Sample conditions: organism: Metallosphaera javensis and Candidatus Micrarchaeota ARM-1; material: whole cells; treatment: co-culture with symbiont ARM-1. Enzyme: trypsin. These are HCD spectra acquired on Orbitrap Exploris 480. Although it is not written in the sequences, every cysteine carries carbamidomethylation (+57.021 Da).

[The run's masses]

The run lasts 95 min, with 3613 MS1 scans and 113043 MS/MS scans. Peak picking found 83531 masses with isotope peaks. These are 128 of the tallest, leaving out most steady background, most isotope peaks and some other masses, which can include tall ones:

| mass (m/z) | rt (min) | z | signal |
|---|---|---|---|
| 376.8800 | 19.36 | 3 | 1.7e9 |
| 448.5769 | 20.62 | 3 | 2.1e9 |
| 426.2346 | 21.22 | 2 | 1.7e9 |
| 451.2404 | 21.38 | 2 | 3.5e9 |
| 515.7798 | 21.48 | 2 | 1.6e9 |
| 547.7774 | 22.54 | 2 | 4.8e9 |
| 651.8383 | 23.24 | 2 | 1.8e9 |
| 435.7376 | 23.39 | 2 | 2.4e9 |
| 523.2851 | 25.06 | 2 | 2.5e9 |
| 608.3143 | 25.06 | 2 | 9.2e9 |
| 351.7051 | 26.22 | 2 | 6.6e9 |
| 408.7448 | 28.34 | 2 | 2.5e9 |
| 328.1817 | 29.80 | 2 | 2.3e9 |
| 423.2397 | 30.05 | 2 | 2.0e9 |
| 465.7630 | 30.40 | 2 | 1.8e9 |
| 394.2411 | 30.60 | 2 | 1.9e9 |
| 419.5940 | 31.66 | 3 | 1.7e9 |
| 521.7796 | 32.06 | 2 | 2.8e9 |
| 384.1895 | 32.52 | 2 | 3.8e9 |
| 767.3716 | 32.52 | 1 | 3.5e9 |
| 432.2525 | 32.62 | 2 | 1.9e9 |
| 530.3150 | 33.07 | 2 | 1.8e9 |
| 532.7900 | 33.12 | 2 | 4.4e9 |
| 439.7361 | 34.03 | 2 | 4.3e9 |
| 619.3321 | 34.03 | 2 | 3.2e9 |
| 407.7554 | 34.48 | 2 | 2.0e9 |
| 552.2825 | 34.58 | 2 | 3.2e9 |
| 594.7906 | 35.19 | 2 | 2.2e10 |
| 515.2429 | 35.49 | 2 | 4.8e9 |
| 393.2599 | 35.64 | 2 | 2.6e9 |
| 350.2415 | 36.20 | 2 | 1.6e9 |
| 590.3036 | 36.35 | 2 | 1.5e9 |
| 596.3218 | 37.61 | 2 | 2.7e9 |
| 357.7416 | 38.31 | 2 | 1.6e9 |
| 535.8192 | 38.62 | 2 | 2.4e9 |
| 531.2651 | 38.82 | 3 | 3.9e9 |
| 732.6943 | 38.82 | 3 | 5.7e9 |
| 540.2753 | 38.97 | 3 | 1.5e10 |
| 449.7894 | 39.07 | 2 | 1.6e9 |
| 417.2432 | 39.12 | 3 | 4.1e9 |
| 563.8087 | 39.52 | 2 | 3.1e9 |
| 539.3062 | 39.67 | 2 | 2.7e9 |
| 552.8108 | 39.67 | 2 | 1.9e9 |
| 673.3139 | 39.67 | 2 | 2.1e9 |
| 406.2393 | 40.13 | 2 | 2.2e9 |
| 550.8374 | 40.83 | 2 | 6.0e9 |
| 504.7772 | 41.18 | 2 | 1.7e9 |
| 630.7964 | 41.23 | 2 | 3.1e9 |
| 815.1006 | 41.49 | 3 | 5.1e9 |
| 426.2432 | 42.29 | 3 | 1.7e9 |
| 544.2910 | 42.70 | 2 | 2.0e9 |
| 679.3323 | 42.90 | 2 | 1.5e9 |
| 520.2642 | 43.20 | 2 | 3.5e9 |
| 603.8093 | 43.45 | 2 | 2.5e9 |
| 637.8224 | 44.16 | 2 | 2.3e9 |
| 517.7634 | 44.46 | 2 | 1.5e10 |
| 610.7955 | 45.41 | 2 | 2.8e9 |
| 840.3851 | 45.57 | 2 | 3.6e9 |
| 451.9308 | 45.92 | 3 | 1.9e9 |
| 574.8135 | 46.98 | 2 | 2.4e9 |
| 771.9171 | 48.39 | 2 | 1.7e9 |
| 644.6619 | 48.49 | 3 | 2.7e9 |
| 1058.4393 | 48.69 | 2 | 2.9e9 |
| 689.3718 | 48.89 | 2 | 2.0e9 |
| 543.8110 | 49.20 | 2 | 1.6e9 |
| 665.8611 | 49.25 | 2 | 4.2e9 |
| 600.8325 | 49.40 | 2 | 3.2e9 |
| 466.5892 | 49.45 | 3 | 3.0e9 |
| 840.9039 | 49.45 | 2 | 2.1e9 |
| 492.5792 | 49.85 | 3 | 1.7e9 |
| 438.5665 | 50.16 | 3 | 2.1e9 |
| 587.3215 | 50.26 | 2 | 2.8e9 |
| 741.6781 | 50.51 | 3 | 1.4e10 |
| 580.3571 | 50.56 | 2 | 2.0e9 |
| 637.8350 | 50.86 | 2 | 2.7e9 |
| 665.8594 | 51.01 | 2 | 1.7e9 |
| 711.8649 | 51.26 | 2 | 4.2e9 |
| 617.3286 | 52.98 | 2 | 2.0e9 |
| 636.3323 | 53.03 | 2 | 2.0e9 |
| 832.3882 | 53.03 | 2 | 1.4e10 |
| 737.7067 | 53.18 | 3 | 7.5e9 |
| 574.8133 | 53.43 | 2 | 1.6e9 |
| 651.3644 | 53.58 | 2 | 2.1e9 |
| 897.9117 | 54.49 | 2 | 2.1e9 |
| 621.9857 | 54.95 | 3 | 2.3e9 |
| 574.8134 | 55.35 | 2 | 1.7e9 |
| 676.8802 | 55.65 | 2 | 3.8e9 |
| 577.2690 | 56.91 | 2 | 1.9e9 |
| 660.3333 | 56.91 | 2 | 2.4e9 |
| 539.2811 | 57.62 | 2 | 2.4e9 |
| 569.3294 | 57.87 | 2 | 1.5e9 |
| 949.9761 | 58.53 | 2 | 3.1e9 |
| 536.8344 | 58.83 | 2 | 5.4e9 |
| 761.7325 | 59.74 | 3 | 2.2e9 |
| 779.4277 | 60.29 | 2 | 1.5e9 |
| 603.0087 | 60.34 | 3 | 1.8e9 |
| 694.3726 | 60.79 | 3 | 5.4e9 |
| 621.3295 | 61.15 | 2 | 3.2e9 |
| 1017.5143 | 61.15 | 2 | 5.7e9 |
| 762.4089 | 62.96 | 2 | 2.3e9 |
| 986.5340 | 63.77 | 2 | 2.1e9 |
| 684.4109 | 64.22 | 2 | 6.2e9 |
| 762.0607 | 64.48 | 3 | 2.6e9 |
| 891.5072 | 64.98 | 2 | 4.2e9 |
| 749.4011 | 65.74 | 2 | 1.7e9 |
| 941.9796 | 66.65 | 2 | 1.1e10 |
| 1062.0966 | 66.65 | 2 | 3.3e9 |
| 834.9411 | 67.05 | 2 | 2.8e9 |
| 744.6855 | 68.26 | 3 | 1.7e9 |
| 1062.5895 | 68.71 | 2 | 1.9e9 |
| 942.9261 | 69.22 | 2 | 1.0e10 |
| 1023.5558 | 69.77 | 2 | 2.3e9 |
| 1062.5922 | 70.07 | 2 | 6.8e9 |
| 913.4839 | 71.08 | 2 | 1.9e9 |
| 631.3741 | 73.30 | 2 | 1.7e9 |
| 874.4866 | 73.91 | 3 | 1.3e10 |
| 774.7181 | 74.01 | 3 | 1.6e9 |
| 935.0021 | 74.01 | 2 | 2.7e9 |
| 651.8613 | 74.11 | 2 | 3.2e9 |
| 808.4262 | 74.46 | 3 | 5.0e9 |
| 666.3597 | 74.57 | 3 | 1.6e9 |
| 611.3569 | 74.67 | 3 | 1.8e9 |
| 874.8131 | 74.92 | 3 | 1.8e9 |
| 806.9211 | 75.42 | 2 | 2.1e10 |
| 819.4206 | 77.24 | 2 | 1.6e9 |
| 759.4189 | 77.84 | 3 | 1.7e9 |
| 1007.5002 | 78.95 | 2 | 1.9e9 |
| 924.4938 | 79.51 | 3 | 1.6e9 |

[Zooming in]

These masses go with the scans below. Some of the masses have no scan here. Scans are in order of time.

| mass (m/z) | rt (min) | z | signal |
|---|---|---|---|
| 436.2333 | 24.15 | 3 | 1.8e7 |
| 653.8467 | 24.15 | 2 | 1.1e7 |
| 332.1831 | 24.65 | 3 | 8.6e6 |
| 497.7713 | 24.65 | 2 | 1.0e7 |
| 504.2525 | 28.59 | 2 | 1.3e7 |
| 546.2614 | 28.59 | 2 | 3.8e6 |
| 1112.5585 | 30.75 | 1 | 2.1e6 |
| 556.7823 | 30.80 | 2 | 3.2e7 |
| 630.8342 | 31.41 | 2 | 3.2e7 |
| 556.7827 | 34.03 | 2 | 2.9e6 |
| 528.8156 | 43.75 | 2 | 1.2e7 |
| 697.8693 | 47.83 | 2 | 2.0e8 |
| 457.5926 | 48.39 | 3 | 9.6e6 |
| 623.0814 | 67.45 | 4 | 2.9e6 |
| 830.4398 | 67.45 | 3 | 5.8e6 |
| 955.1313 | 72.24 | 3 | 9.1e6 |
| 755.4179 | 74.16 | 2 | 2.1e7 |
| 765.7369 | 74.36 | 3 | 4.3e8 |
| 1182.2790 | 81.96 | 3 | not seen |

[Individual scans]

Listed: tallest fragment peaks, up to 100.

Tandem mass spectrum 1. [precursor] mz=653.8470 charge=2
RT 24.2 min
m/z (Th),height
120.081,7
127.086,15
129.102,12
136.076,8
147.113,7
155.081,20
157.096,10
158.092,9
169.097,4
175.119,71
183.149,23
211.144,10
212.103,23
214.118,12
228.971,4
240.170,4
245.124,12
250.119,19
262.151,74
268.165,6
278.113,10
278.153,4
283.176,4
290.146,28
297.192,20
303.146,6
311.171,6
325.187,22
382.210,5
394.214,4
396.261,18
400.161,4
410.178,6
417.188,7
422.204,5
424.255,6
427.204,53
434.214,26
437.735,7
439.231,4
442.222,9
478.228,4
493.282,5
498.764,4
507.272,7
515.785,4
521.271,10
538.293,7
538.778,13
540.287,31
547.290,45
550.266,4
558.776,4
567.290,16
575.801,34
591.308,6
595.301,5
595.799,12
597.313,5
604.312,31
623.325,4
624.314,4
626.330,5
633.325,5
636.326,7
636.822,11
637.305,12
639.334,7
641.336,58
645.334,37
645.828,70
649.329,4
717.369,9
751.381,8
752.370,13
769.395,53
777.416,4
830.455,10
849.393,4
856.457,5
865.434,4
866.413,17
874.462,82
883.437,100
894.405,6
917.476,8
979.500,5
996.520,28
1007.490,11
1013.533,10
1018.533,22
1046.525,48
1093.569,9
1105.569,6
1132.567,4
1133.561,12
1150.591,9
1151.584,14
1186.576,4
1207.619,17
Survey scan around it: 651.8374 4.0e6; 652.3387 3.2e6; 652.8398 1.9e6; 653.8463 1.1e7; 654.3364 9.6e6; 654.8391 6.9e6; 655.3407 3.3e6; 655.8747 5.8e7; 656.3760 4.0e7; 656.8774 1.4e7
Labelled peaks: 175.119 y1+ +R; 290.146 y2+ +D; 427.204 y3+ +H; 540.287 y4+ +I; 641.336 y5+ +T; 769.395 y6+ +Q; 883.437 y7+ +N; 442.222 y7++; 996.520 y8+ +L; 498.764 y8++; 1093.569 y9+ +P; 547.290 y9++; 1150.591 y10+ +G; 575.801 y10++; 1207.619 y11+ +G; 604.312 y11++; 157.096 b2+ +VG; 214.118 b3+ +G; 311.171 b4+ +P; 424.255 b5+ +L; 538.293 b6+ +N; 1132.567 b11+; 158.092 y1-NH3+; 410.178 y3-NH3+; 623.325 y5-H2O+; 624.314 y5-NH3+; 751.381 y6-H2O+; 752.370 y6-NH3+; 865.434 y7-H2O+; 866.413 y7-NH3+; 979.500 y8-NH3+; 538.778 y9-NH3++; 1133.561 y10-NH3+; 567.290 y10-NH3++; 595.301 y11-H2O++; 595.799 y11-NH3++; 521.271 b6-NH3+; 649.329 b7-NH3+; 129.102 a2+; 283.176 a4+; 396.261 a5+; 645.334 prec-NH3++; 127.086 internal GP-CO; 155.081 internal GP; 183.149 internal PL-CO; 211.144 internal PL; 212.103 internal GGP; 268.165 internal GPL; 325.187 internal PLN; 382.210 internal GPLN
Proposed sequence: VGGPLNQTIHDR
Posterior probability: 99%

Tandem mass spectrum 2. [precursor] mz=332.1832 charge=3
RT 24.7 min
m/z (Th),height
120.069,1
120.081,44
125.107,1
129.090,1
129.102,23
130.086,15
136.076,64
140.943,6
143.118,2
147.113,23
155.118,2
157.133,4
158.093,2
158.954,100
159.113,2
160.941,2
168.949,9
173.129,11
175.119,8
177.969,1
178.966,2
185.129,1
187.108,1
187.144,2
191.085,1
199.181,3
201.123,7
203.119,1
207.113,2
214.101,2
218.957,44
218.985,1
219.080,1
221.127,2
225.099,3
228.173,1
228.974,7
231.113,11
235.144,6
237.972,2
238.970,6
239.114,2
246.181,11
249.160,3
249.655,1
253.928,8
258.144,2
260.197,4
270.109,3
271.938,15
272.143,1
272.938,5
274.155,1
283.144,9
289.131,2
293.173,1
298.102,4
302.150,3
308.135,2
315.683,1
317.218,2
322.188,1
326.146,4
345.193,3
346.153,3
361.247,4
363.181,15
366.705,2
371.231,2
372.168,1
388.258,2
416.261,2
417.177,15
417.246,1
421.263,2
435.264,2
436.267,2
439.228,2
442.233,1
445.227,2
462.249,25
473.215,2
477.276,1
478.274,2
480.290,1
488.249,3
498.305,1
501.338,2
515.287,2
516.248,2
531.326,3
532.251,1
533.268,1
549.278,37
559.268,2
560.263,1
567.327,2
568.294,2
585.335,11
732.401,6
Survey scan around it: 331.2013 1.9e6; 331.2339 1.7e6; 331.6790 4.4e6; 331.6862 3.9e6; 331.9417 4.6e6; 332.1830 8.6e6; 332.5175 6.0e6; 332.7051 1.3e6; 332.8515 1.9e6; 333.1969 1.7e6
Labelled peaks: 147.113 y1+ +K; 260.197 y2+ +L; 361.247 y3+ +T; 498.305 y4+ +H; 249.655 y4++; 585.335 y5+ +S; 293.173 y5++; 732.401 y6+ +F; 366.705 y6++; 129.102 y1-H2O+; 130.086 y1-NH3+; 480.290 y4-H2O+; 567.327 y5-H2O+; 439.228 y7-H2O++; 235.144 a2+; 308.135 internal SHT-H2O; 326.146 internal SHT; 372.168 internal FSH; 473.215 internal FSHT; 120.081 imm. F; 136.076 imm. Y
Proposed sequence: VYFSHTLK
Posterior probability: 99%

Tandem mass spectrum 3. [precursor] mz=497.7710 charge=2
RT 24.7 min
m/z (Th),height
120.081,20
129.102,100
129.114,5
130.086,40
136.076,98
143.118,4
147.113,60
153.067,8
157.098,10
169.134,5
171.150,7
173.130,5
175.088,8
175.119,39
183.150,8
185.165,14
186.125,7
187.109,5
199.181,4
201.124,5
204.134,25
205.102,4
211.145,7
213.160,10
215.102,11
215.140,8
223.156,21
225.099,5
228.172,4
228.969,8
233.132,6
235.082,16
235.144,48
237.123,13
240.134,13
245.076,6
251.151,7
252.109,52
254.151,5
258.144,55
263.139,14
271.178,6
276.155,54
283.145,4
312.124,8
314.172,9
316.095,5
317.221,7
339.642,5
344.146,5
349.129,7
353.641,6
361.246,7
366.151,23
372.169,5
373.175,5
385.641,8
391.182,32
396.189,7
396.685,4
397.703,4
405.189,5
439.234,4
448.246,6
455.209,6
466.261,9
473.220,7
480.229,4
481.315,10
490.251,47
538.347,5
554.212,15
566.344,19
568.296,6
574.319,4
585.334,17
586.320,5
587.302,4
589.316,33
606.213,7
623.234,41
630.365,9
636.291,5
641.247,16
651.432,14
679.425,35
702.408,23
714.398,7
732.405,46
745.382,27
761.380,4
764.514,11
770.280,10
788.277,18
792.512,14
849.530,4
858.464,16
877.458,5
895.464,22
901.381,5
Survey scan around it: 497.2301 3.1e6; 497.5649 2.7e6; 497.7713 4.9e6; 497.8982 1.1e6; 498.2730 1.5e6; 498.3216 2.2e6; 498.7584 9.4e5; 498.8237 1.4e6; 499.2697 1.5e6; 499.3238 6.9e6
The same neutral mass as scan 2, in a different charge state and at about the same time. The peaks in common include scan 2's y1+, y3+, y5+ and y6+.
Labelled peaks: 147.113 y1+ +K; 361.246 y3+ +TL; 585.334 y5+ +SH; 732.405 y6+ +F; 895.464 y7+ +Y; 448.246 y7++; 263.139 b2+ +VY; 129.102 y1-H2O+; 130.086 y1-NH3+; 714.398 y6-H2O+; 877.458 y7-H2O+; 439.234 y7-H2O++; 235.144 a2+; 372.169 internal FSH; 120.081 imm. F; 136.076 imm. Y
Proposed sequence: VYFSHTLK
Posterior probability: 95%

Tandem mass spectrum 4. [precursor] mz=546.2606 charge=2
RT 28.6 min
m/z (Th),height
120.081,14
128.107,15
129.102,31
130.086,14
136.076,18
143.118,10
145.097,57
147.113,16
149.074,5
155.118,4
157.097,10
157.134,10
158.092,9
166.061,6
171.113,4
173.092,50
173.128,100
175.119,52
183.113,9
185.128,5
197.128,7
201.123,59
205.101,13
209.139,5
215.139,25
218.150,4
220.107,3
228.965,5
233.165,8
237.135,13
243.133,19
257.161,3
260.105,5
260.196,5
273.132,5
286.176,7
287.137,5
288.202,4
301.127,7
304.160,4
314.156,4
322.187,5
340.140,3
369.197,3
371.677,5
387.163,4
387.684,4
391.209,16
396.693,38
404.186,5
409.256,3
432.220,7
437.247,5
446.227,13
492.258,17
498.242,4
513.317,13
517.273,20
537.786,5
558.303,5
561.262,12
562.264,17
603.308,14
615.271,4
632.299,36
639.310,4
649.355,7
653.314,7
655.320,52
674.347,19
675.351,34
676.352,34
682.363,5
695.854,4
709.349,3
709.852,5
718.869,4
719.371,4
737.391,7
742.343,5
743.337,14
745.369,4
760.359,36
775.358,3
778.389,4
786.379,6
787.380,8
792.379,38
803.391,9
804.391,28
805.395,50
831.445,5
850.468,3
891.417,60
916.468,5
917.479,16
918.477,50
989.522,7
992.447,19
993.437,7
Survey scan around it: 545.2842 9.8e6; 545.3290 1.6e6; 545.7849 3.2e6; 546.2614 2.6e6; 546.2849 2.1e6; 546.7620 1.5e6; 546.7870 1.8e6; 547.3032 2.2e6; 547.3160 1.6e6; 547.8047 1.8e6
Labelled peaks: none made
Proposed sequence: no confident match
Seems to contain ions of: TALEIEQER (2+, m/z 544.78): 173.092 b2+; 175.119 y1+; 286.176 b3+; 304.160 y2+; 432.220 y3+; 561.262 y4+; 674.347 y5+; 803.391 y6+; 916.468 y7+

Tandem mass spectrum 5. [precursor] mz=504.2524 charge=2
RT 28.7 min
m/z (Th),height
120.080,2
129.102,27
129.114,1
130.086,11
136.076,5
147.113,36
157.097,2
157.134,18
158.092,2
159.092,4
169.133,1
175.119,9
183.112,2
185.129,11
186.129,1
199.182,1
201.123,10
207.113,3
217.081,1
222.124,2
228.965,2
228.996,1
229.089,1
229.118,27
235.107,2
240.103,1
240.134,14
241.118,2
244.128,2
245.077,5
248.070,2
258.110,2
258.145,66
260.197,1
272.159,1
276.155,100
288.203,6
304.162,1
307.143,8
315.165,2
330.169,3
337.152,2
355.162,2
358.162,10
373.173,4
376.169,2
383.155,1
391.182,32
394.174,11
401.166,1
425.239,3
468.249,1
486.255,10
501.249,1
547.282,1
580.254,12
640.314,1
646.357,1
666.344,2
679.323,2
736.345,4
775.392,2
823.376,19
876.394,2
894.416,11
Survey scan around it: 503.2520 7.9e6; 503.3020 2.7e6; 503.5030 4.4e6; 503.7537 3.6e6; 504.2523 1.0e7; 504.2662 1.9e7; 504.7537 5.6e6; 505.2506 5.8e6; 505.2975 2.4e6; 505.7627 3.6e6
Labelled peaks: 147.113 y1+ +K; 307.143 y2+ +C; 394.174 y3+ +S; 580.254 y4+ +W; 679.323 y5+ +V; 736.345 y6+ +G; 823.376 y7+ +S; 894.416 y8+ +A; 185.129 b2+ +IA; 272.159 b3+ +S; 129.102 y1-H2O+; 130.086 y1-NH3+; 376.169 y3-H2O+; 157.134 a2+; 244.128 internal SGV; 315.165 internal ASGV; 159.092 imm. W
Proposed sequence: IASGVWSCK
Posterior probability: 99%

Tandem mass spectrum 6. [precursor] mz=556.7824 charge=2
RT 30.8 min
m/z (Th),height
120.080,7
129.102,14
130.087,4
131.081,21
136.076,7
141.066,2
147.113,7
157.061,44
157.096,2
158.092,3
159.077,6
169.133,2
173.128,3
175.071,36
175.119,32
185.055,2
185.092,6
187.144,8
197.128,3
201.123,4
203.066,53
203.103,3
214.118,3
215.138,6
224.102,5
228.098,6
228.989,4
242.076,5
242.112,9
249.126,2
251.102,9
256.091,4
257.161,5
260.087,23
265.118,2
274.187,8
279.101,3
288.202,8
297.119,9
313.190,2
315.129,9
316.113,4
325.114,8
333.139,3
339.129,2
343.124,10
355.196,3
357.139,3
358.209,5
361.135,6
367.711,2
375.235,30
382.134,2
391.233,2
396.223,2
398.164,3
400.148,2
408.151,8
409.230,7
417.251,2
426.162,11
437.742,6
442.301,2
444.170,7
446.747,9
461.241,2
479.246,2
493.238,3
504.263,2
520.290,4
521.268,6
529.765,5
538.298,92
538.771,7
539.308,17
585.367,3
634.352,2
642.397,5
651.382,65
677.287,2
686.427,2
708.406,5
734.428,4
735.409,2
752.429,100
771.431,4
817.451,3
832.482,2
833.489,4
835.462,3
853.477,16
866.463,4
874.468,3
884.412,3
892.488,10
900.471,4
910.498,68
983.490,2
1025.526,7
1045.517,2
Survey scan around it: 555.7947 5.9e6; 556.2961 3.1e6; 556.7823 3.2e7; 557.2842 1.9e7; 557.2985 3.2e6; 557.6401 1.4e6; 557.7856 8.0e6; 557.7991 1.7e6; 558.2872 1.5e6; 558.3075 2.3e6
Labelled peaks: 175.119 y1+ +R; 274.187 y2+ +V; 375.235 y3+ +T; 538.298 y4+ +Y; 651.382 y5+ +L; 752.429 y6+ +T; 853.477 y7+ +T; 910.498 y8+ +G; 1025.526 y9+ +D; 203.066 b2+ +SD; 260.087 b3+ +G; 361.135 b4+ +T; 158.092 y1-NH3+; 257.161 y2-NH3+; 358.209 y3-NH3+; 520.290 y4-H2O+; 521.268 y4-NH3+; 634.352 y5-NH3+; 735.409 y6-NH3+; 367.711 y6-H2O++; 835.462 y7-H2O+; 892.488 y8-H2O+; 446.747 y8-H2O++; 504.263 y9-H2O++; 185.055 b2-H2O+; 242.076 b3-H2O+; 343.124 b4-H2O+; 444.170 b5-H2O+; 175.071 a2+; 333.139 a4+; 131.081 internal GT-CO; 141.066 internal GT-H2O; 159.077 internal GT; 173.128 internal TV-CO; 185.092 internal TT-H2O; 187.144 internal TL-CO; 197.128 internal TL-H2O; 201.123 internal TV; 203.103 internal TT; 215.138 internal TL; 265.118 internal YT; 479.246 internal TTLY; 136.076 imm. Y
Proposed sequence: SDGTTLYTVR
Posterior probability: 99%

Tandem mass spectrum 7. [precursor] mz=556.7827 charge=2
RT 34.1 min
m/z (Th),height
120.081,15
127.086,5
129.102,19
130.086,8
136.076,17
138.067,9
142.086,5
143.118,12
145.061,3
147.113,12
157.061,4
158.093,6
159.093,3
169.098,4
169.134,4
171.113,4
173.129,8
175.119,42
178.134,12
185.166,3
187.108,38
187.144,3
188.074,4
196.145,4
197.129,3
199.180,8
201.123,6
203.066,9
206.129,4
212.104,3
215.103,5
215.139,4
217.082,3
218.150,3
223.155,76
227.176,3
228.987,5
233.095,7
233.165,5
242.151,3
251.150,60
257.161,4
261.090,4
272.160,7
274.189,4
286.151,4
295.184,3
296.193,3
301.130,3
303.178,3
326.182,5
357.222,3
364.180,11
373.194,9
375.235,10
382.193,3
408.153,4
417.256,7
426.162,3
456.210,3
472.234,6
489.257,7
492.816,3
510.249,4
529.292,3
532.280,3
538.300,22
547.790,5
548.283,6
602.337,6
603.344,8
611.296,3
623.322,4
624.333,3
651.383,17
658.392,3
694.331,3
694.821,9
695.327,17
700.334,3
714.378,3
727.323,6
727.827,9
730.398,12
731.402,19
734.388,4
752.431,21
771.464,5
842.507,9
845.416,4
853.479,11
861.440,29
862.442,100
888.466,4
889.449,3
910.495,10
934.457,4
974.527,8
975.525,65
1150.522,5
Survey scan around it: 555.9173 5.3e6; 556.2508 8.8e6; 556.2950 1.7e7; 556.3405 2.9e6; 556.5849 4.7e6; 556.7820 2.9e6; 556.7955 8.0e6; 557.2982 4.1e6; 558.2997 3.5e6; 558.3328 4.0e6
Same precursor as scan 6, but 3 min later. The peaks in common include that scan's y1+, y2+, y3+, y4+, y5+, y6+, y7+ and y8+.
Labelled peaks: 175.119 y1+ +R; 274.189 y2+ +V; 375.235 y3+ +T; 538.300 y4+ +Y; 651.383 y5+ +L; 752.431 y6+ +T; 853.479 y7+ +T; 910.495 y8+ +G; 203.066 b2+ +SD; 158.093 y1-NH3+; 257.161 y2-NH3+; 357.222 y3-H2O+; 136.076 imm. Y
Proposed sequence: SDGTTLYTVR
Posterior probability: 99%

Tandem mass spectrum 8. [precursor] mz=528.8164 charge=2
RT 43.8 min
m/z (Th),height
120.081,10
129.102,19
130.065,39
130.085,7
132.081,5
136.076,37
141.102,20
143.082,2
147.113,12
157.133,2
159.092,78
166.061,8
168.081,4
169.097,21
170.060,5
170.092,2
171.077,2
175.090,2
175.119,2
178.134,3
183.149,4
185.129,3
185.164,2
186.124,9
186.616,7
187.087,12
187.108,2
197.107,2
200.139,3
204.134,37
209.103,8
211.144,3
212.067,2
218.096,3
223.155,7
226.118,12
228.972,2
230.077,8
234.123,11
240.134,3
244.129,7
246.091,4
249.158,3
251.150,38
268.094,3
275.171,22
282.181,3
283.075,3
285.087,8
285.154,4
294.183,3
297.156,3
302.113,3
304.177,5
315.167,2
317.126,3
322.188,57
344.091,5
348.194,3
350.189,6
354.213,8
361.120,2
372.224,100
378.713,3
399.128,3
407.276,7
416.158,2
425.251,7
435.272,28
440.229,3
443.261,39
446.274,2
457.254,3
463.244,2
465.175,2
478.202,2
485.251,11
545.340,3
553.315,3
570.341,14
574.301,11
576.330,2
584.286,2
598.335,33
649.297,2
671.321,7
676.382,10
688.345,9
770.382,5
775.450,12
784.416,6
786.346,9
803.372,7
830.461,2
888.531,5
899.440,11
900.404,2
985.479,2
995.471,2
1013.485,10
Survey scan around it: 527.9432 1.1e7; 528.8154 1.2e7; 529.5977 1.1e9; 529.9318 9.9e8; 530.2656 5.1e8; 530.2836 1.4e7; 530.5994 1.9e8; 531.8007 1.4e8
Labelled peaks: 175.119 y1+ +R; 446.274 y4+ +VAT; 545.340 y5+ +V; 676.382 y6+ +M; 775.450 y7+ +V; 888.531 y8+ +I; 169.097 b2+ +AP; 282.181 b3+ +I; 141.102 a2+
Proposed sequence: APIVMVVATR
Posterior probability: 90%
Apparently also in the isolation window: LHALYWDNMAPAGK (3+, m/z 529.60): 147.113 y1+; 204.134 y2+; 251.150 b2+; 275.171 y3+; 322.188 b3+; 372.224 y4+; 435.272 b4+; 443.261 y5+; 574.301 y6+; 598.335 b5+; 688.345 y7+; 784.416 b6+; 803.372 y8+; 899.440 b7+; 1013.485 b8+

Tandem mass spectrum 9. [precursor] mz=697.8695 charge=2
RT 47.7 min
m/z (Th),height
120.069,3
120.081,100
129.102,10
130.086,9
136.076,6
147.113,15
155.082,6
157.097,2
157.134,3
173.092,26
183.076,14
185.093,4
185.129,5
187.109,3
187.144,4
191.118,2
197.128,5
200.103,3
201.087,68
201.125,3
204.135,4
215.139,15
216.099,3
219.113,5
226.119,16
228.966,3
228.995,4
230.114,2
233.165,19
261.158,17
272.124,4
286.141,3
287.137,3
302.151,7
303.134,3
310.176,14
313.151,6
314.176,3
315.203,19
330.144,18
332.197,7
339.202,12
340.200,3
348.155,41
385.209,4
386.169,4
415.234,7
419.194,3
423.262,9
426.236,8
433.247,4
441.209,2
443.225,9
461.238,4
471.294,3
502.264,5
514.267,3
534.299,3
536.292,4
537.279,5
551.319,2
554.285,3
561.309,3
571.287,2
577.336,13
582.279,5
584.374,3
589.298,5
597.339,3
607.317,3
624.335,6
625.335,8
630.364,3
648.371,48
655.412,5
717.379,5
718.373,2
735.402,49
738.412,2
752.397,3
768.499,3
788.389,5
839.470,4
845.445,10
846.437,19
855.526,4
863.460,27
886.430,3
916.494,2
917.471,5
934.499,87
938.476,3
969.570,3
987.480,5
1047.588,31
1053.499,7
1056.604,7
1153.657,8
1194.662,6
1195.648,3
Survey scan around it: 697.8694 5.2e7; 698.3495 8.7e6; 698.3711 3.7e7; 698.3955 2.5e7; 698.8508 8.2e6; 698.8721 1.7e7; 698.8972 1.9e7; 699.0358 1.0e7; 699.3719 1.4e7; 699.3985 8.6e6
Labelled peaks: 147.113 y1+ +K; 310.176 y2+ +Y; 423.262 y3+ +L; 551.319 y4+ +Q; 648.371 y5+ +P; 735.402 y6+ +S; 863.460 y7+ +Q; 934.499 y8+ +A; 1047.588 y9+ +L; 1194.662 y10+ +F; 201.087 b2+ +EA; 348.155 b3+ +F; 461.238 b4+ +L; 129.102 y1-H2O+; 130.086 y1-NH3+; 534.299 y4-NH3+; 718.373 y6-NH3+; 845.445 y7-H2O+; 846.437 y7-NH3+; 916.494 y8-H2O+; 917.471 y8-NH3+; 624.335 y11-H2O++; 183.076 b2-H2O+; 330.144 b3-H2O+; 443.225 b4-H2O+; 514.267 b5-H2O+; 173.092 a2+; 433.247 a4+; 157.097 internal SP-CO; 157.134 internal LA-CO; 185.093 internal SP; 185.129 internal LA; 191.118 internal AF-CO; 200.103 internal AQ; 216.099 internal QS; 219.113 internal AF; 226.119 internal PQ; 233.165 internal FL-CO; 261.158 internal FL; 287.137 internal AQS; 313.151 internal QSP; 332.197 internal AFL; 339.202 internal PQL; 426.236 internal SPQL; 441.209 internal QSPQ; 502.264 internal PQLY; 120.081 imm. F; 136.076 imm. Y
Proposed sequence: EAFLAQSPQLYK
Posterior probability: 99%

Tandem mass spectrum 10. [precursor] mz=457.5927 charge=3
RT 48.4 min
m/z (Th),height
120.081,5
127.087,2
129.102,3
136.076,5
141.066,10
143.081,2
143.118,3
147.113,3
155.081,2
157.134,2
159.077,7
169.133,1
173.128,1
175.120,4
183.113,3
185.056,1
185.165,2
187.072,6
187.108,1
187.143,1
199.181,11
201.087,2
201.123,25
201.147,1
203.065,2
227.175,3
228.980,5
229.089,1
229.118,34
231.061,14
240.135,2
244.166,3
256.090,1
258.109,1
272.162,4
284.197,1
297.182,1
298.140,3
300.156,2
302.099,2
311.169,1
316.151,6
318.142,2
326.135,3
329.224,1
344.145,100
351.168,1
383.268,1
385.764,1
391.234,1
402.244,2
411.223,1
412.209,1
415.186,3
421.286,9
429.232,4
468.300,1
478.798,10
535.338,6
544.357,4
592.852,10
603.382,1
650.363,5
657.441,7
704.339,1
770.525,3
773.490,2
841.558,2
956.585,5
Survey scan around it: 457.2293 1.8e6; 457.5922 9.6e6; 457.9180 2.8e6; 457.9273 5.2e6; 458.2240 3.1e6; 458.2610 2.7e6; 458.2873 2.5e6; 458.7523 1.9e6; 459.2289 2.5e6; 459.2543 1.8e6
Labelled peaks: 175.120 y1+ +R; 402.244 y3+ +IN; 544.357 y4+ +K[+14.0157]; 657.441 y5+ +I; 329.224 y5++; 770.525 y6+ +I; 385.764 y6++; 841.558 y7+ +A; 421.286 y7++; 956.585 y8+ +D; 478.798 y8++; 535.338 y9++ +I; 592.852 y10++ +D; 650.363 y11++ +D; 187.072 b2+ +AD; 302.099 b3+ +D; 415.186 b4+ +I; 159.077 a2+; 300.156 internal IDA; 344.145 internal DDI
Proposed sequence: ADDIDAIIK[+14.0157]INR
Posterior probability: 90%

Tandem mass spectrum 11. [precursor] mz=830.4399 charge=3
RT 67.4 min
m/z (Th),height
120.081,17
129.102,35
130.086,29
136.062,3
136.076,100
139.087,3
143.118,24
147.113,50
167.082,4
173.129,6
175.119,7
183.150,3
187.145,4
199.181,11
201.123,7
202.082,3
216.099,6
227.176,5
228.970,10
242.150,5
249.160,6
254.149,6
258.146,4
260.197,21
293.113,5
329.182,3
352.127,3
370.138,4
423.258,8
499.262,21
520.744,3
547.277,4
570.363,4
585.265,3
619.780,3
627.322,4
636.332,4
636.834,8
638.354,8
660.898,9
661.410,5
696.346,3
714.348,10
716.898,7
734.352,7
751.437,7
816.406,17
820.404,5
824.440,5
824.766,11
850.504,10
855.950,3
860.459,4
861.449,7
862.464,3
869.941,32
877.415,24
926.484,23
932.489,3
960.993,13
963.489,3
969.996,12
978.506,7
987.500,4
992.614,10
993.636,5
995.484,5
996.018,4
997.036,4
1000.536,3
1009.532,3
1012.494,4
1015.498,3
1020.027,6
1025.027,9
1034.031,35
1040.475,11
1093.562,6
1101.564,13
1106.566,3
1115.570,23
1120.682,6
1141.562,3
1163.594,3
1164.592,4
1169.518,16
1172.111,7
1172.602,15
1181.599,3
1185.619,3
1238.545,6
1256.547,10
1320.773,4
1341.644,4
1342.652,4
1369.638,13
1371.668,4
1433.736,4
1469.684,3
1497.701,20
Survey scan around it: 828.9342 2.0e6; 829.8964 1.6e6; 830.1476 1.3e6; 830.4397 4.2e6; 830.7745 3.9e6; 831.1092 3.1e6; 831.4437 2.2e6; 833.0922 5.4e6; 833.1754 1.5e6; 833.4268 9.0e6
Labelled peaks: 147.113 y1+ +K; 260.197 y2+ +I; 423.258 y3+ +Y; 638.354 y5+ +SQ; 751.437 y6+ +I; 850.504 y7+ +V; 992.614 y8+ +K[+14.0157]; 1120.682 y9+ +Q; 1320.773 y11+ +SL; 660.898 y11++; 996.018 y16++; 499.262 b4+; 627.322 b5+ +Q; 714.348 b6+ +S; 877.415 b7+ +Y; 1040.475 b8+ +Y; 520.744 b8++; 1169.518 b9+ +E; 585.265 b9++; 1256.547 b10+ +S; 1369.638 b11+ +L; 1497.701 b12+ +Q; 820.404 b13++ +K[+14.0157]; 869.941 b14++ +V; 926.484 b15++ +I; 969.996 b16++ +S; 1034.031 b17++ +Q; 1115.570 b18++ +Y; 1172.111 b19++ +I; 129.102 y1-H2O+; 130.086 y1-NH3+; 716.898 y12-NH3++; 987.500 y16-NH3++; 120.081 b2-NH3++; 696.346 b6-H2O+; 1238.545 b10-H2O+; 619.780 b10-H2O++; 960.993 b16-H2O++; 1025.027 b17-H2O++; 1106.566 b18-H2O++; 1163.594 b19-NH3++; 1341.644 a11+; 824.440 prec-H2O+++; 824.766 prec-NH3+++; 173.129 internal SL-CO; 201.123 internal SL; 216.099 internal QS; 242.150 internal LQ; 293.113 internal YE; 329.182 internal SLQ; 136.076 imm. Y; 1342.652 a11+ 13C
Proposed sequence: RVQDQSYYESLQK[+14.0157]VISQYIK
Posterior probability: 90%

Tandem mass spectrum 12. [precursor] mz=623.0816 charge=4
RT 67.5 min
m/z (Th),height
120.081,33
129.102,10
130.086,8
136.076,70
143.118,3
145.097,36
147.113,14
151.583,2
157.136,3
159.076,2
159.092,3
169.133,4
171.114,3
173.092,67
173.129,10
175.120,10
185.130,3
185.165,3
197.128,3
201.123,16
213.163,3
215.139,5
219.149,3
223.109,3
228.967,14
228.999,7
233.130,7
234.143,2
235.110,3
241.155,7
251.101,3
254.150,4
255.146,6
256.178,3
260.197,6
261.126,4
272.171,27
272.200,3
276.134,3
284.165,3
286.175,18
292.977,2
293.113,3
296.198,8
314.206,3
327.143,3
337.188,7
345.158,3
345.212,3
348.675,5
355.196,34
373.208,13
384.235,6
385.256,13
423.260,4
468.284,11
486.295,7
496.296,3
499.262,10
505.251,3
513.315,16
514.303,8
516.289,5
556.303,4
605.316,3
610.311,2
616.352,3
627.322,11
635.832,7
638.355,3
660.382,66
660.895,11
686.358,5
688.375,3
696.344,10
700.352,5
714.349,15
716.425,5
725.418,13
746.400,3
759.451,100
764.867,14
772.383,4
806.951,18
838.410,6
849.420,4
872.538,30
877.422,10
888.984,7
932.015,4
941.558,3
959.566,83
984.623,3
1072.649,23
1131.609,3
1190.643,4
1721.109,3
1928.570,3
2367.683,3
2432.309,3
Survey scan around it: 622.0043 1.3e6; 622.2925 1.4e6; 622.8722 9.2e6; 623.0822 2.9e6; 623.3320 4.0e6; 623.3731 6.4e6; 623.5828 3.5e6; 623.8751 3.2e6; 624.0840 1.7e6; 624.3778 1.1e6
Same neutral mass as scan 11, in a different charge state and at about the same time. Recurring here: scan 11's b5+, b6+, b7+, y1+, y2+, y3+, y5+ and y11++.
Labelled peaks: 147.113 y1+ +K; 260.197 y2+ +I; 423.260 y3+ +Y; 638.355 y5+ +SQ; 660.895 y11++; 725.418 y12++ +E; 806.951 y13++ +Y; 256.178 b2+ +RV; 384.235 b3+ +Q; 499.262 b4+ +D; 627.322 b5+ +Q; 714.349 b6+ +S; 877.422 b7+ +Y; 129.102 y1-H2O+; 130.086 y1-NH3+; 120.081 b2-NH3++; 696.344 b6-H2O+; 348.675 b6-H2O++; 686.358 a6+; 849.420 a7+; 136.076 imm. Y
Proposed sequence: RVQDQSYYESLQK[+14.0157]VISQYIK
Posterior probability: 80%
Alternative assignments: none of these, probability 20%

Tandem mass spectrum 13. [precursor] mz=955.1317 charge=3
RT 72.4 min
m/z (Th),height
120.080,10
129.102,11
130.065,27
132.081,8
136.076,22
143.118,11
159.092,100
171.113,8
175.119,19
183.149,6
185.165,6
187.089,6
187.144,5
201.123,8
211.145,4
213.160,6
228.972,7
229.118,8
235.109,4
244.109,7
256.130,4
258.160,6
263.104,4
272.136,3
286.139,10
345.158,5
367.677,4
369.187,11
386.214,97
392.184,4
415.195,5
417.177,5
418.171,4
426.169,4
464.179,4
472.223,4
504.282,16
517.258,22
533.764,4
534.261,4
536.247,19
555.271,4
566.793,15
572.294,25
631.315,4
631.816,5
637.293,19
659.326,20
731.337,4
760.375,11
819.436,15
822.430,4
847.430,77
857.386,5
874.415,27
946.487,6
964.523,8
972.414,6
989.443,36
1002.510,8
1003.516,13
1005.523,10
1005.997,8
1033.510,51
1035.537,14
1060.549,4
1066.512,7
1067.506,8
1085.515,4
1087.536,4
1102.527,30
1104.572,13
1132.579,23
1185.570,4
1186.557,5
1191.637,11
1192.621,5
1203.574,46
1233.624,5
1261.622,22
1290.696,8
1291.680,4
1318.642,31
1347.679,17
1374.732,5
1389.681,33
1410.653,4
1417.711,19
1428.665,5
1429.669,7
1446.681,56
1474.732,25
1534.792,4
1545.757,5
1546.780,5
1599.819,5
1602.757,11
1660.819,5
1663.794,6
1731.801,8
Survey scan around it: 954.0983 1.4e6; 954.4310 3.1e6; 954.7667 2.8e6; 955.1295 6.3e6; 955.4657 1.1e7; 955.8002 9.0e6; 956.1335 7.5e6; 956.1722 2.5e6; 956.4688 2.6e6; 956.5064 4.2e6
Labelled peaks: 175.119 y1+ +R; 386.214 y3+ +PN; 572.294 y4+ +W; 659.326 y5+ +S; 760.375 y6+ +T; 874.415 y7+ +N; 989.443 y8+ +D; 1102.527 y9+ +L; 1203.574 y10+ +T; 1446.681 y12+ +GW; 1545.757 y13+ +V; 1602.757 y14+ +G; 1731.801 y15+ +E; 536.247 b4+; 637.293 b5+ +T; 367.677 b6++ +P; 847.430 b7+ +I; 1033.510 b8+ +W; 517.258 b8++; 1132.579 b9+ +V; 566.793 b9++; 1261.622 b10+ +E; 631.315 b10++; 1318.642 b11+ +G; 1417.711 b12+ +V; 1474.732 b13+ +G; 1660.819 b14+ +W; 272.136 y2-NH3+; 369.187 y3-NH3+; 555.271 y4-NH3+; 857.386 y7-NH3+; 972.414 y8-NH3+; 1185.570 y10-H2O+; 1186.557 y10-NH3+; 1428.665 y12-H2O+; 819.436 a7+; 1233.624 a10+; 183.149 internal PI-CO; 201.123 internal VE-CO; 211.145 internal PI; 229.118 internal VE; 244.109 internal GW; 286.139 internal VEG; 345.158 internal GWT; 415.195 internal WVE; 136.076 imm. Y; 159.092 imm. W; 631.816 b10++ 13C; 1429.669 y12-H2O+ 13C
Proposed sequence: RYTDTPIWVEGVGWTLDNTSWPNR
Posterior probability: 99%

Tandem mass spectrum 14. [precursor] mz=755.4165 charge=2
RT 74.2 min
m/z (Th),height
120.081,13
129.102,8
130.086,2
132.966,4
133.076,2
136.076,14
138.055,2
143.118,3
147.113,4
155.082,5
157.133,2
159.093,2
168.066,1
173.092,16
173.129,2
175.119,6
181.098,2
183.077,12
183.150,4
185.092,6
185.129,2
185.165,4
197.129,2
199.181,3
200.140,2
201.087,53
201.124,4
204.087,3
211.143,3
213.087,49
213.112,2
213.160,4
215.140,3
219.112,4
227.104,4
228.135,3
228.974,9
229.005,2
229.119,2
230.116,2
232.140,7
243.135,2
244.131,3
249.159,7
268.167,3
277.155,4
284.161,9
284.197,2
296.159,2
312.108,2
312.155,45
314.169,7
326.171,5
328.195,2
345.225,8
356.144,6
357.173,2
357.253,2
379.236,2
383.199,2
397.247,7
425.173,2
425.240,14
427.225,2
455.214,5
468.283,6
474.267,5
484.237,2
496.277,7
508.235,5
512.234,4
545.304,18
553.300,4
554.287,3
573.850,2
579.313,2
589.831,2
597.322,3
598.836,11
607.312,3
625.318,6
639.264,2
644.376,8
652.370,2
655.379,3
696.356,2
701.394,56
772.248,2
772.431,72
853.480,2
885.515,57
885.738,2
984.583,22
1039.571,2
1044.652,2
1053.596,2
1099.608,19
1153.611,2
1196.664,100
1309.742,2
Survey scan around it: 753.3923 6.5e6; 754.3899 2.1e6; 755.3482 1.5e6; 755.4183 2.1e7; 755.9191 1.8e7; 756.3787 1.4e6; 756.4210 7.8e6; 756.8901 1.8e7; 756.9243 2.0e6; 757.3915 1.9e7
Labelled peaks: 175.119 y1+ +R; 232.140 y2+ +G; 345.225 y3+ +I; 474.267 y4+ +E; 545.304 y5+ +A; 644.376 y6+ +V; 701.394 y7+ +G; 772.431 y8+ +A; 885.515 y9+ +L; 984.583 y10+ +V; 1099.608 y11+ +D; 1196.664 y12+ +P; 598.836 y12++; 1309.742 y13+ +L; 655.379 y13++; 201.087 b2+ +EA; 314.169 b3+ +L; 625.318 b6+ +PDV; 328.195 y3-NH3+; 589.831 y12-H2O++; 183.077 b2-H2O+; 296.159 b3-H2O+; 508.235 b5-H2O+; 607.312 b6-H2O+; 173.092 a2+; 597.322 a6+; 157.133 internal AL-CO; 183.150 internal LP-CO; 185.092 internal PD-CO; 185.129 internal AL; 185.165 internal VL-CO; 211.143 internal LP; 213.087 internal PD; 213.160 internal VL; 215.140 internal EI-CO; 228.135 internal AGV; 243.135 internal EI; 284.197 internal VLA; 312.155 internal PDV; 326.171 internal LPD; 425.240 internal LPDV; 496.277 internal PDVLA; 553.300 internal PDVLAG
Proposed sequence: EALPDVLAGVAEIGR
Posterior probability: 99%

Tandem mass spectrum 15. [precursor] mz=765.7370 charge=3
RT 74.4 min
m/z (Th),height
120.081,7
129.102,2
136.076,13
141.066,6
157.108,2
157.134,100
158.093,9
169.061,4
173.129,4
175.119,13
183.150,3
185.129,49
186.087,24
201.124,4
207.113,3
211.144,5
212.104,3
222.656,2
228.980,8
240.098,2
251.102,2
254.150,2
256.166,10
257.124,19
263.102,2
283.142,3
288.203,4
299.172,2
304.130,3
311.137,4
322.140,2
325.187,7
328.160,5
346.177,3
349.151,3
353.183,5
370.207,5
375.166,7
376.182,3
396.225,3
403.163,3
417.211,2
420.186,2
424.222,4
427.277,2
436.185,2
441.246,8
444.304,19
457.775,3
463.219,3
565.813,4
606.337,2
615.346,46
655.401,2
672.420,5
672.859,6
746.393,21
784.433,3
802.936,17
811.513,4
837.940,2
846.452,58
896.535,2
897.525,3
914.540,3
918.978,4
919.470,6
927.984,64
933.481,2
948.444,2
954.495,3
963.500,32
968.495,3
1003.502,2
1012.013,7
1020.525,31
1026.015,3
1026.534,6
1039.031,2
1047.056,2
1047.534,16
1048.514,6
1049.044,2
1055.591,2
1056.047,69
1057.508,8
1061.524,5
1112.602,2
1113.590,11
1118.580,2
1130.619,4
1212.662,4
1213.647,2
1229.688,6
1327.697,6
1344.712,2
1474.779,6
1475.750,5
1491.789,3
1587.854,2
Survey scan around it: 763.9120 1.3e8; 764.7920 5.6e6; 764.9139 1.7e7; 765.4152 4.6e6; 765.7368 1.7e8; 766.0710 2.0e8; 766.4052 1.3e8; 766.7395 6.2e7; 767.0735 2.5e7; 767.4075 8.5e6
Labelled peaks: none made
Proposed sequence: no peptide assigned

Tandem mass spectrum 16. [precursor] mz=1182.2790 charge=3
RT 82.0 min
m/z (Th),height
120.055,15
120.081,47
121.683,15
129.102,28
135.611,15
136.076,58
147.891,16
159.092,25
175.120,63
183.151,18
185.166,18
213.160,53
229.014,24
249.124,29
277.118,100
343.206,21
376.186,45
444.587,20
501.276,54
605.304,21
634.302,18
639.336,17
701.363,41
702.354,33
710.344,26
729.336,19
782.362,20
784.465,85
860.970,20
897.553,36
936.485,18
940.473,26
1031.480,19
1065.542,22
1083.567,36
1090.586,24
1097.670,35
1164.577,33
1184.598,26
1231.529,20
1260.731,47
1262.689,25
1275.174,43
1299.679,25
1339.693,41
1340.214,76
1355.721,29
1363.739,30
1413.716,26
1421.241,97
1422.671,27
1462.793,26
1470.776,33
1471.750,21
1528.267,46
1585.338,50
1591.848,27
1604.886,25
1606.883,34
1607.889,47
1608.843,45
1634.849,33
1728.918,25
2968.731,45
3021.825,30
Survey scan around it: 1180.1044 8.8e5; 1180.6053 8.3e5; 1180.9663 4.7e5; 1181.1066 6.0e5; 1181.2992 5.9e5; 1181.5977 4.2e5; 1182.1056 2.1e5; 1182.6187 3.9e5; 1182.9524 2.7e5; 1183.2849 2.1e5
Labelled peaks: 175.120 y1+ +R; 343.206 y3+ +PA; 501.276 y5+ +GT; 784.465 y8+ +GLI; 897.553 y9+ +L; 1097.670 y11+ +SL; 1260.731 y12+ +Y; 277.118 b2+ +FE; 376.186 b3+ +V; 249.124 a2+; 120.081 imm. F; 136.076 imm. Y
Proposed sequence: FEVLDVYEGQSVVLNSPEEM[+15.9949]YSLLGLIGTPAR picked at isotope +3
Posterior probability: 80%
Alternative assignments: FEVLDVYEGQSVVLN[+0.9840]SPEEM[+15.9949]YSLLGLIGTPAR picked at isotope +2, probability 5%; none of these, probability 15%

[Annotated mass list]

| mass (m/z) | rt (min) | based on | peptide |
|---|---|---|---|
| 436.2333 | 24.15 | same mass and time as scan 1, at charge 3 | VGGPLNQTIHDR |
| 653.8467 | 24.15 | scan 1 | VGGPLNQTIHDR |
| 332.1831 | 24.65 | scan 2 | VYFSHTLK |
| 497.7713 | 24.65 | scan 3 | VYFSHTLK |
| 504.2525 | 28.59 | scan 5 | IASGVWSCK |
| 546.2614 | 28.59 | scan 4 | not assigned |
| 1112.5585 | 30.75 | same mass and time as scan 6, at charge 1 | SDGTTLYTVR |
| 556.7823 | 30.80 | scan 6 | SDGTTLYTVR |
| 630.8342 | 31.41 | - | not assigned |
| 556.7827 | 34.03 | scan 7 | SDGTTLYTVR |
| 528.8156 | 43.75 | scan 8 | APIVMVVATR |
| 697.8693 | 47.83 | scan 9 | EAFLAQSPQLYK |
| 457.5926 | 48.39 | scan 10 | ADDIDAIIK[+14.0157]INR |
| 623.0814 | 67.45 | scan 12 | RVQDQSYYESLQK[+14.0157]VISQYIK (uncertain) |
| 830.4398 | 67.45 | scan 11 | RVQDQSYYESLQK[+14.0157]VISQYIK |
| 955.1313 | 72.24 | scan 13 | RYTDTPIWVEGVGWTLDNTSWPNR |
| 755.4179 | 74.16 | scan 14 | EALPDVLAGVAEIGR |
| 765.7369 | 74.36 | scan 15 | not assigned |
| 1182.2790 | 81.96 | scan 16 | FEVLDVYEGQSVVLNSPEEM[+15.9949]YSLLGLIGTPAR picked at isotope +3 (uncertain) |